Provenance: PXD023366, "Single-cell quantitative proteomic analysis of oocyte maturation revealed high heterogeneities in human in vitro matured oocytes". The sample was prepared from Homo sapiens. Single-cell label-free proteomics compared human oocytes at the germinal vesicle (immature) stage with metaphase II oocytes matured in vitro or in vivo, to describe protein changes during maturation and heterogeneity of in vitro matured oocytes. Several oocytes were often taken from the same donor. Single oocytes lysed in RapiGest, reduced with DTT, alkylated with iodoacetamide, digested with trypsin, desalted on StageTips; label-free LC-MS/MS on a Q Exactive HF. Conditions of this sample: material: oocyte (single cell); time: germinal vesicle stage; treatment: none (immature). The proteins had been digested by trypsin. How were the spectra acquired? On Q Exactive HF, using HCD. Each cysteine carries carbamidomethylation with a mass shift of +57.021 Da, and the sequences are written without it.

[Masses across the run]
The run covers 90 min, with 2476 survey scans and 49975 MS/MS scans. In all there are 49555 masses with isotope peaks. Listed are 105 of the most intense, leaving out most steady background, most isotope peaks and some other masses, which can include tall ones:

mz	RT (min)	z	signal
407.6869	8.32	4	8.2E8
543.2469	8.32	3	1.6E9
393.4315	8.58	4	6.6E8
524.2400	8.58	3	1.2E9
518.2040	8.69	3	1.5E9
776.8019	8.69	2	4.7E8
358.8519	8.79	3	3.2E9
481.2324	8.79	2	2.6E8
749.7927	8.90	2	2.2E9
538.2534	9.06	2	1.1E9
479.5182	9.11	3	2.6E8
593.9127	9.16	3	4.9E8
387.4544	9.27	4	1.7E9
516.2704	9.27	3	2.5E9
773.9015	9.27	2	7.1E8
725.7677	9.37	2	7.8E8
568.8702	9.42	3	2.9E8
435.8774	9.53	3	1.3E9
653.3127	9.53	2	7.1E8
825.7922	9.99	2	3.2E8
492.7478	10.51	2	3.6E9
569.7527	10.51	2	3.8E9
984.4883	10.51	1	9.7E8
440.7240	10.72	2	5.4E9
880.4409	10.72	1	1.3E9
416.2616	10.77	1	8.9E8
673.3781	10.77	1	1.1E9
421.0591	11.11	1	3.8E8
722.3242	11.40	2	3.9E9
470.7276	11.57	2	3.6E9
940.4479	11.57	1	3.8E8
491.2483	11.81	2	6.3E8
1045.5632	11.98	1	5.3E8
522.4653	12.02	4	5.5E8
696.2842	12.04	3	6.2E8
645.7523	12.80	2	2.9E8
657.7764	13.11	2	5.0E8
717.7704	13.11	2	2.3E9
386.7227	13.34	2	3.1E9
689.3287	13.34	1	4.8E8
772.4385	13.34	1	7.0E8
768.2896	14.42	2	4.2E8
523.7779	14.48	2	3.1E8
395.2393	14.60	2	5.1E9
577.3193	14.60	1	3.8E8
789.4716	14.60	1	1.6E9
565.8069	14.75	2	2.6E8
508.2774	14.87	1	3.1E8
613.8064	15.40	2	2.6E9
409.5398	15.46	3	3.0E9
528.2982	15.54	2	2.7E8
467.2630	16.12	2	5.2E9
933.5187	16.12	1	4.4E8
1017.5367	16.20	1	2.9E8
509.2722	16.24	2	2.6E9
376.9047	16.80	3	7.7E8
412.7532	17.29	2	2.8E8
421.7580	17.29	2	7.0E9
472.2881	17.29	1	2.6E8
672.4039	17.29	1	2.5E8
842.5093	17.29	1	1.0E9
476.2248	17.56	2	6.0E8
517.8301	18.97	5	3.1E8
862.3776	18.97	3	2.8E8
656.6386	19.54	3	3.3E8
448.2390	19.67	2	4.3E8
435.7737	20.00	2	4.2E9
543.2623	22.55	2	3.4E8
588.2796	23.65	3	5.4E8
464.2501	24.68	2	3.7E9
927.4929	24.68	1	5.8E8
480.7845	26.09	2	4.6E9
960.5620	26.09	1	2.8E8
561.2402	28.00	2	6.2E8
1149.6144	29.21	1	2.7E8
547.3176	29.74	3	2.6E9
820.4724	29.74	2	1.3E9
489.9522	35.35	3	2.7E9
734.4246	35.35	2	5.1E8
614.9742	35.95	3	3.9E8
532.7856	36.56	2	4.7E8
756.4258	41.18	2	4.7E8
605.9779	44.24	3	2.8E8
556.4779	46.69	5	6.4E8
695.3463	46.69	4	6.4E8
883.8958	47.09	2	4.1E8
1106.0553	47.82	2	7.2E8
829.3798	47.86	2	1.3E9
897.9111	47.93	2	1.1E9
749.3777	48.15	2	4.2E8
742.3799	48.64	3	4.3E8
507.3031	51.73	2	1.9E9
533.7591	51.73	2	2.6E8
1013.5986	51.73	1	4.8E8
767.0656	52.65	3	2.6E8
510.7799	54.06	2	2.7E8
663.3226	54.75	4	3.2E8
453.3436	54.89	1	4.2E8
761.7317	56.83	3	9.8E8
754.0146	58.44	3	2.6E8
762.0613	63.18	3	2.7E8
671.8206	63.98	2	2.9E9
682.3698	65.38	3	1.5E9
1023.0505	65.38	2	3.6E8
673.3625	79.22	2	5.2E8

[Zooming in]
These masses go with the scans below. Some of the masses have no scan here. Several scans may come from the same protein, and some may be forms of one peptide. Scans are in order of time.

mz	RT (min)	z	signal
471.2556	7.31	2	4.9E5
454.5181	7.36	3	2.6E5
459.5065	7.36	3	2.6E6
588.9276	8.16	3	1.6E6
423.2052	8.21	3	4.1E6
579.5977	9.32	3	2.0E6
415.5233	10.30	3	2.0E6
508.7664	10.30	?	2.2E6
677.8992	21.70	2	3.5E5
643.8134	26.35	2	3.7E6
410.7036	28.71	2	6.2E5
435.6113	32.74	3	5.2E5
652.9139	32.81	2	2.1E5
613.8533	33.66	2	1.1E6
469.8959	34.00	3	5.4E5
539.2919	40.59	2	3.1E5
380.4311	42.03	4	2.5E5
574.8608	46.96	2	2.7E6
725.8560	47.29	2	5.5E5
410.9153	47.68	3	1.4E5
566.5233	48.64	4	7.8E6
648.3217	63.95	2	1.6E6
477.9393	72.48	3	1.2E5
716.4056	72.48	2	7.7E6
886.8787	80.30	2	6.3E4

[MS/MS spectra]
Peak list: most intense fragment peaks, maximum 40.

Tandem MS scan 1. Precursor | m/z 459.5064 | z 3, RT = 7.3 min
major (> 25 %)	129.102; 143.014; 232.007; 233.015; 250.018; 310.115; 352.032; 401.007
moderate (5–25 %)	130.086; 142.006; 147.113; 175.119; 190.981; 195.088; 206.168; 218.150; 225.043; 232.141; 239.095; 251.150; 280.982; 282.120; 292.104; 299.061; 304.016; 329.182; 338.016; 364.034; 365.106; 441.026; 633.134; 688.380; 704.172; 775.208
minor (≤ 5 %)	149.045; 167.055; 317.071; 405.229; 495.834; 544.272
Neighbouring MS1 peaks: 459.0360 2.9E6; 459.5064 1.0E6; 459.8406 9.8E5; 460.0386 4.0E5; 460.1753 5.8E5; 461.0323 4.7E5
Peak identities: y1 = 147.113 | y2 = 218.150 | b2 = 195.088 | b3 = 310.115 | y1-18 = 129.102 | y1-17 = 130.086 | y3-18 = 329.182 | b3-18 = 292.104 | a3 = 282.120
First choice: HGDPGDAAQQEAK, carrying an iron(III) ion in place of three protons (+52.911 Da) at an undetermined site
How sure: tentative
Protein: Programmed cell death protein 5 (PDCD5, O14737), if the peptide is right

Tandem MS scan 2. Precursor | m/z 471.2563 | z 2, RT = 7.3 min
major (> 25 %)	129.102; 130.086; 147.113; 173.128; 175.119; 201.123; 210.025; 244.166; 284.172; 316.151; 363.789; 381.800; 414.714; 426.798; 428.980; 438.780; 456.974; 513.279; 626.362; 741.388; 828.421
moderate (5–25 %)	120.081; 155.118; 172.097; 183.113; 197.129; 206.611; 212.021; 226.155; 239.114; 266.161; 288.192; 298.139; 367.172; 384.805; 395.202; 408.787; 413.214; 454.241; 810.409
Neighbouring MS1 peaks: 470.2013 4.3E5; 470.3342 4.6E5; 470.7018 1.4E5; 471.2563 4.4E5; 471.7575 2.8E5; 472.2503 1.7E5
Peak identities: y1 = 147.113 | y2 = 284.172 | y4 = 513.279 | y5 = 626.362 | y6 = 741.388 | y7 = 828.421 | y7^2+ = 414.714 | b2 = 201.123 | b3 = 316.151 | y1-18 = 129.102 | y1-17 = 130.086 | y2-18 = 266.161 | y3-17 = 395.202 | y7-18 = 810.409 | b2-18 = 183.113 | b3-18 = 298.139 | a2 = 173.128 | internal TQH = 367.172
First choice: LSDLTQHK
How sure: firm
Protein: Zinc finger protein 840 (ZNF840P, A6NDX5)

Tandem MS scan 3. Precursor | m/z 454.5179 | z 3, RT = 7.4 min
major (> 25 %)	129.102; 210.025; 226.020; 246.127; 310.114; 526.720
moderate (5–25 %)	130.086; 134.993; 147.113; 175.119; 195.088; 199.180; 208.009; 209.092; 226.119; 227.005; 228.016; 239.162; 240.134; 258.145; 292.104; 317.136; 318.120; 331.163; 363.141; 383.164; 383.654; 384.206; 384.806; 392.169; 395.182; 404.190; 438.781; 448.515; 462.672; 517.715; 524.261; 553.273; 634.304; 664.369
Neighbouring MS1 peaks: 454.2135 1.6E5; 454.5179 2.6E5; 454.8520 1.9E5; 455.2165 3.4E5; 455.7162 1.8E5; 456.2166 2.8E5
Peak identities: nothing assigned
First choice: unknown

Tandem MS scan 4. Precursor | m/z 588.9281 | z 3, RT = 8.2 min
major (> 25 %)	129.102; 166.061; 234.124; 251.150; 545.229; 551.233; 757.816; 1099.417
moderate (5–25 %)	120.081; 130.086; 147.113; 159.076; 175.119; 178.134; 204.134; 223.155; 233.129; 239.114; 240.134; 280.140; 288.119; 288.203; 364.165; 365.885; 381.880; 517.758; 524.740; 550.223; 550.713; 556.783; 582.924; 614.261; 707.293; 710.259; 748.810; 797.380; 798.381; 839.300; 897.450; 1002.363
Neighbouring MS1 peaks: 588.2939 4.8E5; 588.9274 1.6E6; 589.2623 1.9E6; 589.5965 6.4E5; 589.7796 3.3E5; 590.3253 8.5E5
Peak identities: y1 = 147.113 | y2 = 204.134 | y3 = 364.165 | y6 = 710.259 | y7 = 839.300 | y8 = 1002.363 | y9 = 1099.417 | y10^2+ = 614.261 | y12^2+ = 707.293 | y13^2+ = 757.816 | y14^3+ = 551.233 | b2 = 251.150 | y1-18 = 129.102 | y1-17 = 130.086 | y13-18^2+ = 748.810 | a2 = 223.155 | precursor-18^3+ = 582.924 | internal TG = 159.076 | internal HT = 239.114 | internal TGE = 288.119
First choice: IHTGEKPYECGECGK
How sure: firm
Protein: Zinc finger protein 840 (ZNF840P, A6NDX5) (or a close relative)

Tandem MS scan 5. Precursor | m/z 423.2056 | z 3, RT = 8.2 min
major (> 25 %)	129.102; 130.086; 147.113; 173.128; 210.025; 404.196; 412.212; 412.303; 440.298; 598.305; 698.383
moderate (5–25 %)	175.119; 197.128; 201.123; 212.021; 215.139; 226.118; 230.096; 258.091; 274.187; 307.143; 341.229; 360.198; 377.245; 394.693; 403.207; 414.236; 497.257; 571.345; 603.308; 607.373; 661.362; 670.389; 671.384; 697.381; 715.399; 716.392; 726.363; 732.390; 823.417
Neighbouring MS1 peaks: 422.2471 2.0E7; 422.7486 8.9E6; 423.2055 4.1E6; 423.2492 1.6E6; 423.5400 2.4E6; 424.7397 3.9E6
Peak identities: y1 = 147.113 | y2 = 307.143 | y7 = 823.417 | y7^2+ = 412.212 | b2 = 215.139 | y1-18 = 129.102 | y1-17 = 130.086 | b2-18 = 197.128
First choice: ITDDGIQAFCK
How sure: good
Protein: F-box and leucine-rich repeat protein 13 (FBXL13, Q8NEE6)
Looks chimeric with: RLAVPCK, charge 2, m/z 422.25; its peaks: b3 = 341.229 | y3 = 404.196 | b4 = 440.298 | b6 = 697.381

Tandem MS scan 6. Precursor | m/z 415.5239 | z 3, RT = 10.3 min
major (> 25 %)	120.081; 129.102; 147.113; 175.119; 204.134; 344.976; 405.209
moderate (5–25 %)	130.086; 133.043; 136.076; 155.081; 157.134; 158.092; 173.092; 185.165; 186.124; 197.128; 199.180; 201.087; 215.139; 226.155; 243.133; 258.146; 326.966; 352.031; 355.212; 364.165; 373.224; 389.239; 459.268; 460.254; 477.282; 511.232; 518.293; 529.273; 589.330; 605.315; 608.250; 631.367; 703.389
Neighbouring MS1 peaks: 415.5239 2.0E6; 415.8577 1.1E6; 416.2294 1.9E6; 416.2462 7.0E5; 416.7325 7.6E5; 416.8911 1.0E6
Peak identities: y1 = 147.113 | y2 = 204.134 | y3 = 364.165 | y4 = 511.232 | b2 = 226.155 | b3 = 373.224 | b4 = 460.254 | y1-18 = 129.102 | y1-17 = 130.086 | y2-18 = 186.124 | y5-17 = 608.250 | b3-18 = 355.212 | immonium F = 120.081 | immonium C(cam) = 133.043
First choice: KPFSCNFCGK
How sure: firm
Protein: Zinc finger protein 840 (ZNF840P, A6NDX5)

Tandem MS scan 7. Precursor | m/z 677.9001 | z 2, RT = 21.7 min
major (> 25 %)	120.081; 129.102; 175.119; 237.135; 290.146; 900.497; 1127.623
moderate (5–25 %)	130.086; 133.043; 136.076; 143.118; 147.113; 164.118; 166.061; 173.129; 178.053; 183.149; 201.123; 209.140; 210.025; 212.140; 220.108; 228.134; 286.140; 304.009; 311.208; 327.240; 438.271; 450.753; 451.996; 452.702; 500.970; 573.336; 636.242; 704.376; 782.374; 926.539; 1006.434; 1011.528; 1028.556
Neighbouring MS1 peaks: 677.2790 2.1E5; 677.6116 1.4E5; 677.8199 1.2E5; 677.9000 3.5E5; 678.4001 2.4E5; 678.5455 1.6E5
Peak identities: y1 = 175.119 | y5 = 573.336 | y6 = 704.376 | y8 = 900.497 | y8^2+ = 450.753 | y9 = 1028.556 | y10 = 1127.623 | b3 = 327.240 | y9-17 = 1011.528 | b4-17 = 438.271 | internal PTS = 286.140
First choice: KVVQPVMPTSLR
How sure: firm
Protein: Disks large-associated protein 5 (DLGAP5, Q15398)

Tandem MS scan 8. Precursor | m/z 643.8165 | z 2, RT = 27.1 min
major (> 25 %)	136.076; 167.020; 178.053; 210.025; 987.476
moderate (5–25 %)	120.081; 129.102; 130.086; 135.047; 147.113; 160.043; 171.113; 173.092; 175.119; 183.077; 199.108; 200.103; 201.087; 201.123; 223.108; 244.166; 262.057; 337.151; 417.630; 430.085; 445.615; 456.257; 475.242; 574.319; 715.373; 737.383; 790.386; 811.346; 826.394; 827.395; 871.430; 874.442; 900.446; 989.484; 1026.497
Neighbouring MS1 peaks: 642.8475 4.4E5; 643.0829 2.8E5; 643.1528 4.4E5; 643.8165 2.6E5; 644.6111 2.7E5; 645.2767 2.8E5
Peak identities: y1 = 147.113 | y5 = 574.319 | y6 = 737.383 | y7 = 900.446 | y8 = 987.476 | b2 = 201.087 | y1-18 = 129.102 | y1-17 = 130.086 | b2-18 = 183.077 | a2 = 173.092 | immonium Y = 136.076
First choice: EAVSYYNALEK
How sure: firm
Protein: Protein Spindly (SPDL1, Q96EA4)

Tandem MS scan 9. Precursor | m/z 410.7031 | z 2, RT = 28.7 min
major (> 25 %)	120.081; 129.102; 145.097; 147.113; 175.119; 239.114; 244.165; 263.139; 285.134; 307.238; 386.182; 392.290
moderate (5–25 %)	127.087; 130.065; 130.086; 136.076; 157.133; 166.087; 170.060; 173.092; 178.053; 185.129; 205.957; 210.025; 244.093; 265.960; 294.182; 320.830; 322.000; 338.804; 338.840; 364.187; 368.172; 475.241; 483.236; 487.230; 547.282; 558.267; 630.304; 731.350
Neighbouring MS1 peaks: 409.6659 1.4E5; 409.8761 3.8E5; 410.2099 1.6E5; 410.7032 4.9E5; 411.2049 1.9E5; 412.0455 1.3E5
Peak identities: y1 = 166.087 | y2 = 263.139 | y3 = 364.187 | b2 = 173.092 | b5 = 558.267 | y4-18 = 483.236 | y5-18 = 630.304 | y6-18 = 731.350 | a2 = 145.097 | internal TFH-18 = 368.172 | internal TFH = 386.182 | internal TFHT = 487.230 | immonium F = 120.081
First choice: ATFHTPF
How sure: good
Protein: Enoyl-CoA delta isomerase 2 (ECI2, O75521)

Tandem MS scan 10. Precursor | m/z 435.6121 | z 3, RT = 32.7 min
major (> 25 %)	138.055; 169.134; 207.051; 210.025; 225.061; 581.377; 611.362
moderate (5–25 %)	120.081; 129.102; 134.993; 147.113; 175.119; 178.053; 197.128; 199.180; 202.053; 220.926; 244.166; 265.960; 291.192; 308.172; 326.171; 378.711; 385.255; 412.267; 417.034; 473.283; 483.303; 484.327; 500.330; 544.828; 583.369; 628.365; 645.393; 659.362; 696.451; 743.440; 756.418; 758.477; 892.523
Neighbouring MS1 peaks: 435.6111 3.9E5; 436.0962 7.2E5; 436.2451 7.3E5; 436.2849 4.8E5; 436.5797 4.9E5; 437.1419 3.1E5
Peak identities: y1 = 175.119 | y3 = 385.255 | y4 = 484.327 | y5 = 581.377 | y5^2+ = 291.192 | b4 = 412.267 | b5 = 483.303 | b6 = 611.362 | a6 = 583.369
First choice: RALAAQLPVLPR
How sure: firm
Protein: Oxaloacetate tautomerase FAHD2A, mitochondrial (FAHD2A, Q96GK7)

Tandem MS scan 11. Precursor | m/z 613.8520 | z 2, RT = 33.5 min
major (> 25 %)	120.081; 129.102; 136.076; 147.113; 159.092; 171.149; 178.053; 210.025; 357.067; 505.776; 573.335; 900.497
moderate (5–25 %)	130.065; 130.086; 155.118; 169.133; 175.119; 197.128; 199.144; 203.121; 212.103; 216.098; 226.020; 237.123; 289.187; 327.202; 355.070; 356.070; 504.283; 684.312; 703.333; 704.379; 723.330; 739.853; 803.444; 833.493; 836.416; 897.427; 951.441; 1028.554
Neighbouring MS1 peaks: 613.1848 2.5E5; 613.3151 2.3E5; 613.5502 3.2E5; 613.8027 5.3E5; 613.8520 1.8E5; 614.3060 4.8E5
Compared with scan 7, this peptide measures about 128.10 Da lighter. The peaks in common include that scan's y1, y5, y6, y8 and y9. Shifted by that mass: that scan's b3 to 199.144 (b2 here).
Peak identities: y1 = 175.119 | y5 = 573.335 | y6 = 704.379 | y7 = 803.444 | y8 = 900.497 | y9 = 1028.554 | b2 = 199.144 | b3 = 327.202 | y9-18^2+ = 505.776 | a2 = 171.149
First choice: VVQPVMPTSLR
How sure: firm
Protein: Disks large-associated protein 5 (DLGAP5, Q15398)

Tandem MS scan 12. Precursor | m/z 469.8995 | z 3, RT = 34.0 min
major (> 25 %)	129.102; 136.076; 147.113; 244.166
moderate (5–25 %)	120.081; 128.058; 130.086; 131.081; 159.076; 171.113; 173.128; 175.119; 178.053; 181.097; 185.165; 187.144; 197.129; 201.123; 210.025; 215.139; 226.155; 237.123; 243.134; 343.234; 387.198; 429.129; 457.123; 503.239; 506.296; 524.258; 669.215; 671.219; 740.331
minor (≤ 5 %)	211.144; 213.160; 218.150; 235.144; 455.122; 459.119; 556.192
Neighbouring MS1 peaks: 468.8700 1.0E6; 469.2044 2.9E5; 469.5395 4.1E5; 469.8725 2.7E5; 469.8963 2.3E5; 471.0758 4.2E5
Peak identities: y1 = 175.119 | y3 = 387.198 | y4 = 524.258 | y6 = 740.331 | b2-18 = 181.097 | a2 = 171.113
First choice: PTLGEAVTDHPDR
How sure: fair
Protein: T-cell leukemia/lymphoma protein 1A (TCL1A, P56279), if the peptide is right

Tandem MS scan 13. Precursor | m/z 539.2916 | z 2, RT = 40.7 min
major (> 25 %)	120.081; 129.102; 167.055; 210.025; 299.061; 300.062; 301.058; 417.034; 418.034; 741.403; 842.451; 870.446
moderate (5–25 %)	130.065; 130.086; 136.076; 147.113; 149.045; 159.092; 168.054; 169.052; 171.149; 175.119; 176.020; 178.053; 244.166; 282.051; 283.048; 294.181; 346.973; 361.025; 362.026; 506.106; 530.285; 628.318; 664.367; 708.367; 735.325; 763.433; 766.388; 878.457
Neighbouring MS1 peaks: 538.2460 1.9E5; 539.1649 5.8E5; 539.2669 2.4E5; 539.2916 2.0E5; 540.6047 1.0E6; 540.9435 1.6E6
Peak identities: y1 = 147.113 | y2 = 294.181 | y5 = 664.367 | y6 = 763.433 | y1-18 = 129.102 | y1-17 = 130.086 | b6-18 = 766.388 | precursor-18^2+ = 530.285 | immonium F = 120.081 | immonium W = 159.092
First choice: QWVIQEFK
How sure: firm
Protein: Protein farnesyltransferase/geranylgeranyltransferase type-1 subunit alpha (FNTA, P49354)

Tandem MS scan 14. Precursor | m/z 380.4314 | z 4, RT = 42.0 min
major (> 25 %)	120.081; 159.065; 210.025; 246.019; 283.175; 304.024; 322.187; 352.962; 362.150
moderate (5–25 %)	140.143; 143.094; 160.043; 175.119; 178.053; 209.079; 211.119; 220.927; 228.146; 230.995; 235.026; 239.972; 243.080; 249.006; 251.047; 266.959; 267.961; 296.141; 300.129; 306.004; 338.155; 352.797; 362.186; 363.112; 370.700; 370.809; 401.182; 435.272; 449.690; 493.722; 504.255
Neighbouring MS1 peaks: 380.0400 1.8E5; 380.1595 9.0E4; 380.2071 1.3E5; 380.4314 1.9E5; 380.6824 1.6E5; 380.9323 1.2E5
Peak identities: y1 = 175.119 | y2 = 322.187 | y3 = 435.272 | b2 = 228.146 | b4 = 504.255 | b2-17 = 211.119 | immonium F = 120.081
First choice: ARFEELNADLFR with a calcium ion in place of two protons (+37.947 Da); the site is not settled
How sure: tentative
Protein: Heat shock cognate 71 kDa protein (HSPA8, P11142) (or a close relative), if the peptide is right

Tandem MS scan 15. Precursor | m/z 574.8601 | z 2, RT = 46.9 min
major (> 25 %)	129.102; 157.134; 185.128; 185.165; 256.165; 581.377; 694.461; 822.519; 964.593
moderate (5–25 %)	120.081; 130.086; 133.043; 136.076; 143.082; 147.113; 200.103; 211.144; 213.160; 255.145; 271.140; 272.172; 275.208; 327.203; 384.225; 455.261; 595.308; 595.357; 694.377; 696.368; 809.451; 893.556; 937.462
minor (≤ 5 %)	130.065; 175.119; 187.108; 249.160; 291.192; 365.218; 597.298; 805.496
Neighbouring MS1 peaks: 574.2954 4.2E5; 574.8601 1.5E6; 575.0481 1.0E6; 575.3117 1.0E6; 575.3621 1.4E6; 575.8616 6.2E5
Against scan 10, this peptide measures about 156.11 Da lighter. The peaks in common include scan 10's y1, y5 and y5^2+. Moved by the same mass: that scan's b4 to 256.165 (b3 here), b5 to 327.203 (b4 here), b6 to 455.261 (b5 here).
Peak identities: y1 = 175.119 | y2 = 272.172 | y5 = 581.377 | y5^2+ = 291.192 | y6 = 694.461 | y7 = 822.519 | y8 = 893.556 | y9 = 964.593 | b2 = 185.128 | b3 = 256.165 | b4 = 327.203 | b5 = 455.261 | y2-17 = 255.145 | y7-17 = 805.496 | a2 = 157.134 | internal AA = 143.082 | internal VL-28 = 185.165 | internal AQ = 200.103 | internal LP = 211.144 | internal VL = 213.160 | internal AAQ = 271.140 | internal LAAQ = 384.225
First choice: ALAAQLPVLPR
How sure: firm
Protein: Oxaloacetate tautomerase FAHD2A, mitochondrial (FAHD2A, Q96GK7)

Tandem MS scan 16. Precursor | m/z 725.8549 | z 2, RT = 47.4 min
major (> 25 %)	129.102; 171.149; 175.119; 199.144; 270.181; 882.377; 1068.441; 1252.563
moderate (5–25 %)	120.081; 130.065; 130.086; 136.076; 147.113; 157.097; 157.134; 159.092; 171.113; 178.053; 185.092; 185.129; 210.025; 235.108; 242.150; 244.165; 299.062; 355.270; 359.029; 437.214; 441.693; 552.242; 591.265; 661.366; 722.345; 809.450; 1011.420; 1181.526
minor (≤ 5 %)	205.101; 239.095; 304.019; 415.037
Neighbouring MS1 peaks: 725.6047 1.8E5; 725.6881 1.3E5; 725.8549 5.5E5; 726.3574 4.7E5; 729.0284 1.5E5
Peak identities: y1 = 175.119 | y3 = 437.214 | y4 = 552.242 | y6 = 722.345 | y7 = 882.377 | y7^2+ = 441.693 | y8 = 1011.420 | y9 = 1068.441 | y10 = 1181.526 | y10^2+ = 591.265 | y11 = 1252.563 | b2 = 199.144 | b3 = 270.181 | a2 = 171.149 | internal AI-28 = 157.134 | internal VA = 171.113 | internal AI = 185.129 | internal AIG = 242.150 | immonium F = 120.081
First choice: VVAIGECGLDFDR
How sure: firm
Protein: Deoxyribonuclease TATDN1 (TATDN1, Q6P1N9)

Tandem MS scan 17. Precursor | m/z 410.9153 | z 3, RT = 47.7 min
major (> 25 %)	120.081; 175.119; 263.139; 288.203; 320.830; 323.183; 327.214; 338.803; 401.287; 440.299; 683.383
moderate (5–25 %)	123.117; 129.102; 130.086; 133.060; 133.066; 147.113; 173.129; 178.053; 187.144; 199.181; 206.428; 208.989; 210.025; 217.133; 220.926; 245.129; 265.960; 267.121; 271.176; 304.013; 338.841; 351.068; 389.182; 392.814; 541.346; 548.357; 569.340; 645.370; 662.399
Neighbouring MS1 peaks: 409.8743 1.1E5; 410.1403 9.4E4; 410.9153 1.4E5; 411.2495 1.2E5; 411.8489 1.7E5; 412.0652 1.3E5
Peak identities: y1 = 175.119 | y2 = 288.203 | y3 = 401.287 | y4 = 548.357 | y5 = 662.399 | b3 = 327.214 | b4 = 440.299 | b5 = 569.340 | b6 = 683.383 | y2-17 = 271.176 | y5-17 = 645.370 | a5 = 541.346 | immonium F = 120.081
First choice: RIGLENFLLR
How sure: firm
Protein: Sorting nexin-4 (SNX4, O95219)

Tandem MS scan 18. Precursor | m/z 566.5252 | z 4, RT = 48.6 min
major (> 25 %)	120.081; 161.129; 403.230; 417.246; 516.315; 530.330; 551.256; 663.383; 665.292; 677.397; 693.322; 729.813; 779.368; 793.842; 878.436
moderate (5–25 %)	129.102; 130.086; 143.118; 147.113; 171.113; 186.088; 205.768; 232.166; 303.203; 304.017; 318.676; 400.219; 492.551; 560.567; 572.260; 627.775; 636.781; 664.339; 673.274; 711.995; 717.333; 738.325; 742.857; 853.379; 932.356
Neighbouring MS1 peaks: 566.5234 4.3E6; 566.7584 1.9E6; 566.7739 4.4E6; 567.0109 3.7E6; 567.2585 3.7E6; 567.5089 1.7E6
Peak identities: y1 = 147.113 | y4 = 403.230 | y5 = 516.315 | y6 = 663.383 | y19^3+ = 717.333 | b2 = 171.113 | b5 = 551.256 | b6 = 664.339 | y1-18 = 129.102 | y1-17 = 130.086 | a2 = 143.118 | immonium F = 120.081
First choice: LGEHNIEVLEGNEQFINAAK, carrying a potassium ion in place of a proton (+37.956 Da) at an undetermined site
How sure: tentative
Protein: Serine protease 1 (PRSS1, P07477) (or a close relative), if the peptide is right

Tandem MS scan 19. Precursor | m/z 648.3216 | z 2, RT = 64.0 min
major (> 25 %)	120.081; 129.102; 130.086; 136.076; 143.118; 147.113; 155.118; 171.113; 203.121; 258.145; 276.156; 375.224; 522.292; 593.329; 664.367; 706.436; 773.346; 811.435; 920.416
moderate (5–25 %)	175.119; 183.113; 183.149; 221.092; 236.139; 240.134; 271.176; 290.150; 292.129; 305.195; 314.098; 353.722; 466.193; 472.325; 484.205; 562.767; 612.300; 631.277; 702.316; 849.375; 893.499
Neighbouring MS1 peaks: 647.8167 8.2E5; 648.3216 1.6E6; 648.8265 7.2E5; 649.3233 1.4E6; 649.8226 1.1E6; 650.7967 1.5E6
Peak identities: nothing assigned
First choice: no reliable match

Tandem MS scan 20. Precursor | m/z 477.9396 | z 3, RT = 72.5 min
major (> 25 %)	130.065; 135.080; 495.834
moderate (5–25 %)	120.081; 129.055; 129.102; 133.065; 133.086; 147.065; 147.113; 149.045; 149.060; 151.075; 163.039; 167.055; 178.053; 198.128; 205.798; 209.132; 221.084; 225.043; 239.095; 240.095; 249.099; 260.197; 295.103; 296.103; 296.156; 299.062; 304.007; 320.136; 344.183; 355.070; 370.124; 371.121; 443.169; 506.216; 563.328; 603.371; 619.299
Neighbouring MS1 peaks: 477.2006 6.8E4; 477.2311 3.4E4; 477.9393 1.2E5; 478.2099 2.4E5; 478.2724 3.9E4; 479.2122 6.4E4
Peak identities: y1 = 147.113 | y2 = 260.197 | y5 = 603.371 | b2 = 249.099 | b3 = 320.136 | b4 = 506.216 | b5 = 619.299 | y1-18 = 129.102
First choice: [-17.0265]-QHAWLPLTIEIK
How sure: good
Protein: T-cell leukemia/lymphoma protein 1A (TCL1A, P56279)

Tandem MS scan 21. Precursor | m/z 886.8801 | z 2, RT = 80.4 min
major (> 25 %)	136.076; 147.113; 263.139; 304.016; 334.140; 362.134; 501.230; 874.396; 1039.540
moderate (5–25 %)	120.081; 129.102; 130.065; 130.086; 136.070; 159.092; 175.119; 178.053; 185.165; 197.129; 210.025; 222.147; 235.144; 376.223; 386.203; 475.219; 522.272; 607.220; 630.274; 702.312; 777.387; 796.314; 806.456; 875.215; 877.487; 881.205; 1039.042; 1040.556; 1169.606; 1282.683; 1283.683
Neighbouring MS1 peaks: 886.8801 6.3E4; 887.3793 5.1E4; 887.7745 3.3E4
Peak identities: nothing assigned
First choice: no peptide assigned

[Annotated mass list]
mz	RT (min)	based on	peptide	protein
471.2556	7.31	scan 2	LSDLTQHK	ZNF840P
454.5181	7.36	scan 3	unassigned	-
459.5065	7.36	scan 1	HGDPGDAAQQEAK plus an iron(III) ion in place of three protons (+52.911 Da), site not determined (only a guess)	PDCD5, if the peptide is right
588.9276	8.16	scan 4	IHTGEKPYECGECGK	ZNF840P (or a close relative)
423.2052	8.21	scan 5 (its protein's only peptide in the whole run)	ITDDGIQAFCK	FBXL13 (rests on one peptide)
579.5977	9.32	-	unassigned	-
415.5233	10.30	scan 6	KPFSCNFCGK	ZNF840P
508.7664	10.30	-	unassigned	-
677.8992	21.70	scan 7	KVVQPVMPTSLR	DLGAP5
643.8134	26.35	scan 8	EAVSYYNALEK	SPDL1
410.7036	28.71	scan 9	ATFHTPF	ECI2
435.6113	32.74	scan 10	RALAAQLPVLPR	FAHD2A
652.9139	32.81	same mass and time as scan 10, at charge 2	RALAAQLPVLPR	FAHD2A
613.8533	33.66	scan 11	VVQPVMPTSLR	DLGAP5
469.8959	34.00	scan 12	PTLGEAVTDHPDR (uncertain)	TCL1A, if the peptide is right
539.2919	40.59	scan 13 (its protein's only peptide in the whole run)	QWVIQEFK	FNTA (rests on one peptide)
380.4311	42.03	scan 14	ARFEELNADLFR with a calcium ion in place of two protons (+37.947 Da) (unlocalised) (only a guess)	HSPA8 (or a close relative), if the peptide is right
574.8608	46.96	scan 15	ALAAQLPVLPR	FAHD2A
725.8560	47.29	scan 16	VVAIGECGLDFDR	TATDN1
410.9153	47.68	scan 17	RIGLENFLLR	SNX4
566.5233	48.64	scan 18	LGEHNIEVLEGNEQFINAAK with a potassium ion in place of a proton (+37.956 Da); the site is not settled (only a guess)	PRSS1 (or a close relative), if the peptide is right
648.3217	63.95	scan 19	unassigned	-
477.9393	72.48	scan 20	[-17.0265]-QHAWLPLTIEIK	TCL1A
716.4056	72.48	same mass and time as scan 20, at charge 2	[-17.0265]-QHAWLPLTIEIK	TCL1A
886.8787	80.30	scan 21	unassigned	-

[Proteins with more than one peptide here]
- Scans 2, 4 and 6: 3 peptides of Zinc finger protein 840 (ZNF840P, A6NDX5). These scans cover residues 275-284, 401-408 and 466-480 of its 716 residues. 1 of the peptides could also come from a close relative.
- Scans 7 and 11: 2 peptides of Disks large-associated protein 5 (DLGAP5, Q15398). These scans cover residues 193-204 of its 846 residues.
- Scans 10 and 15: 2 peptides of Oxaloacetate tautomerase FAHD2A, mitochondrial (FAHD2A, Q96GK7). These scans cover residues 82-93 of its 314 residues.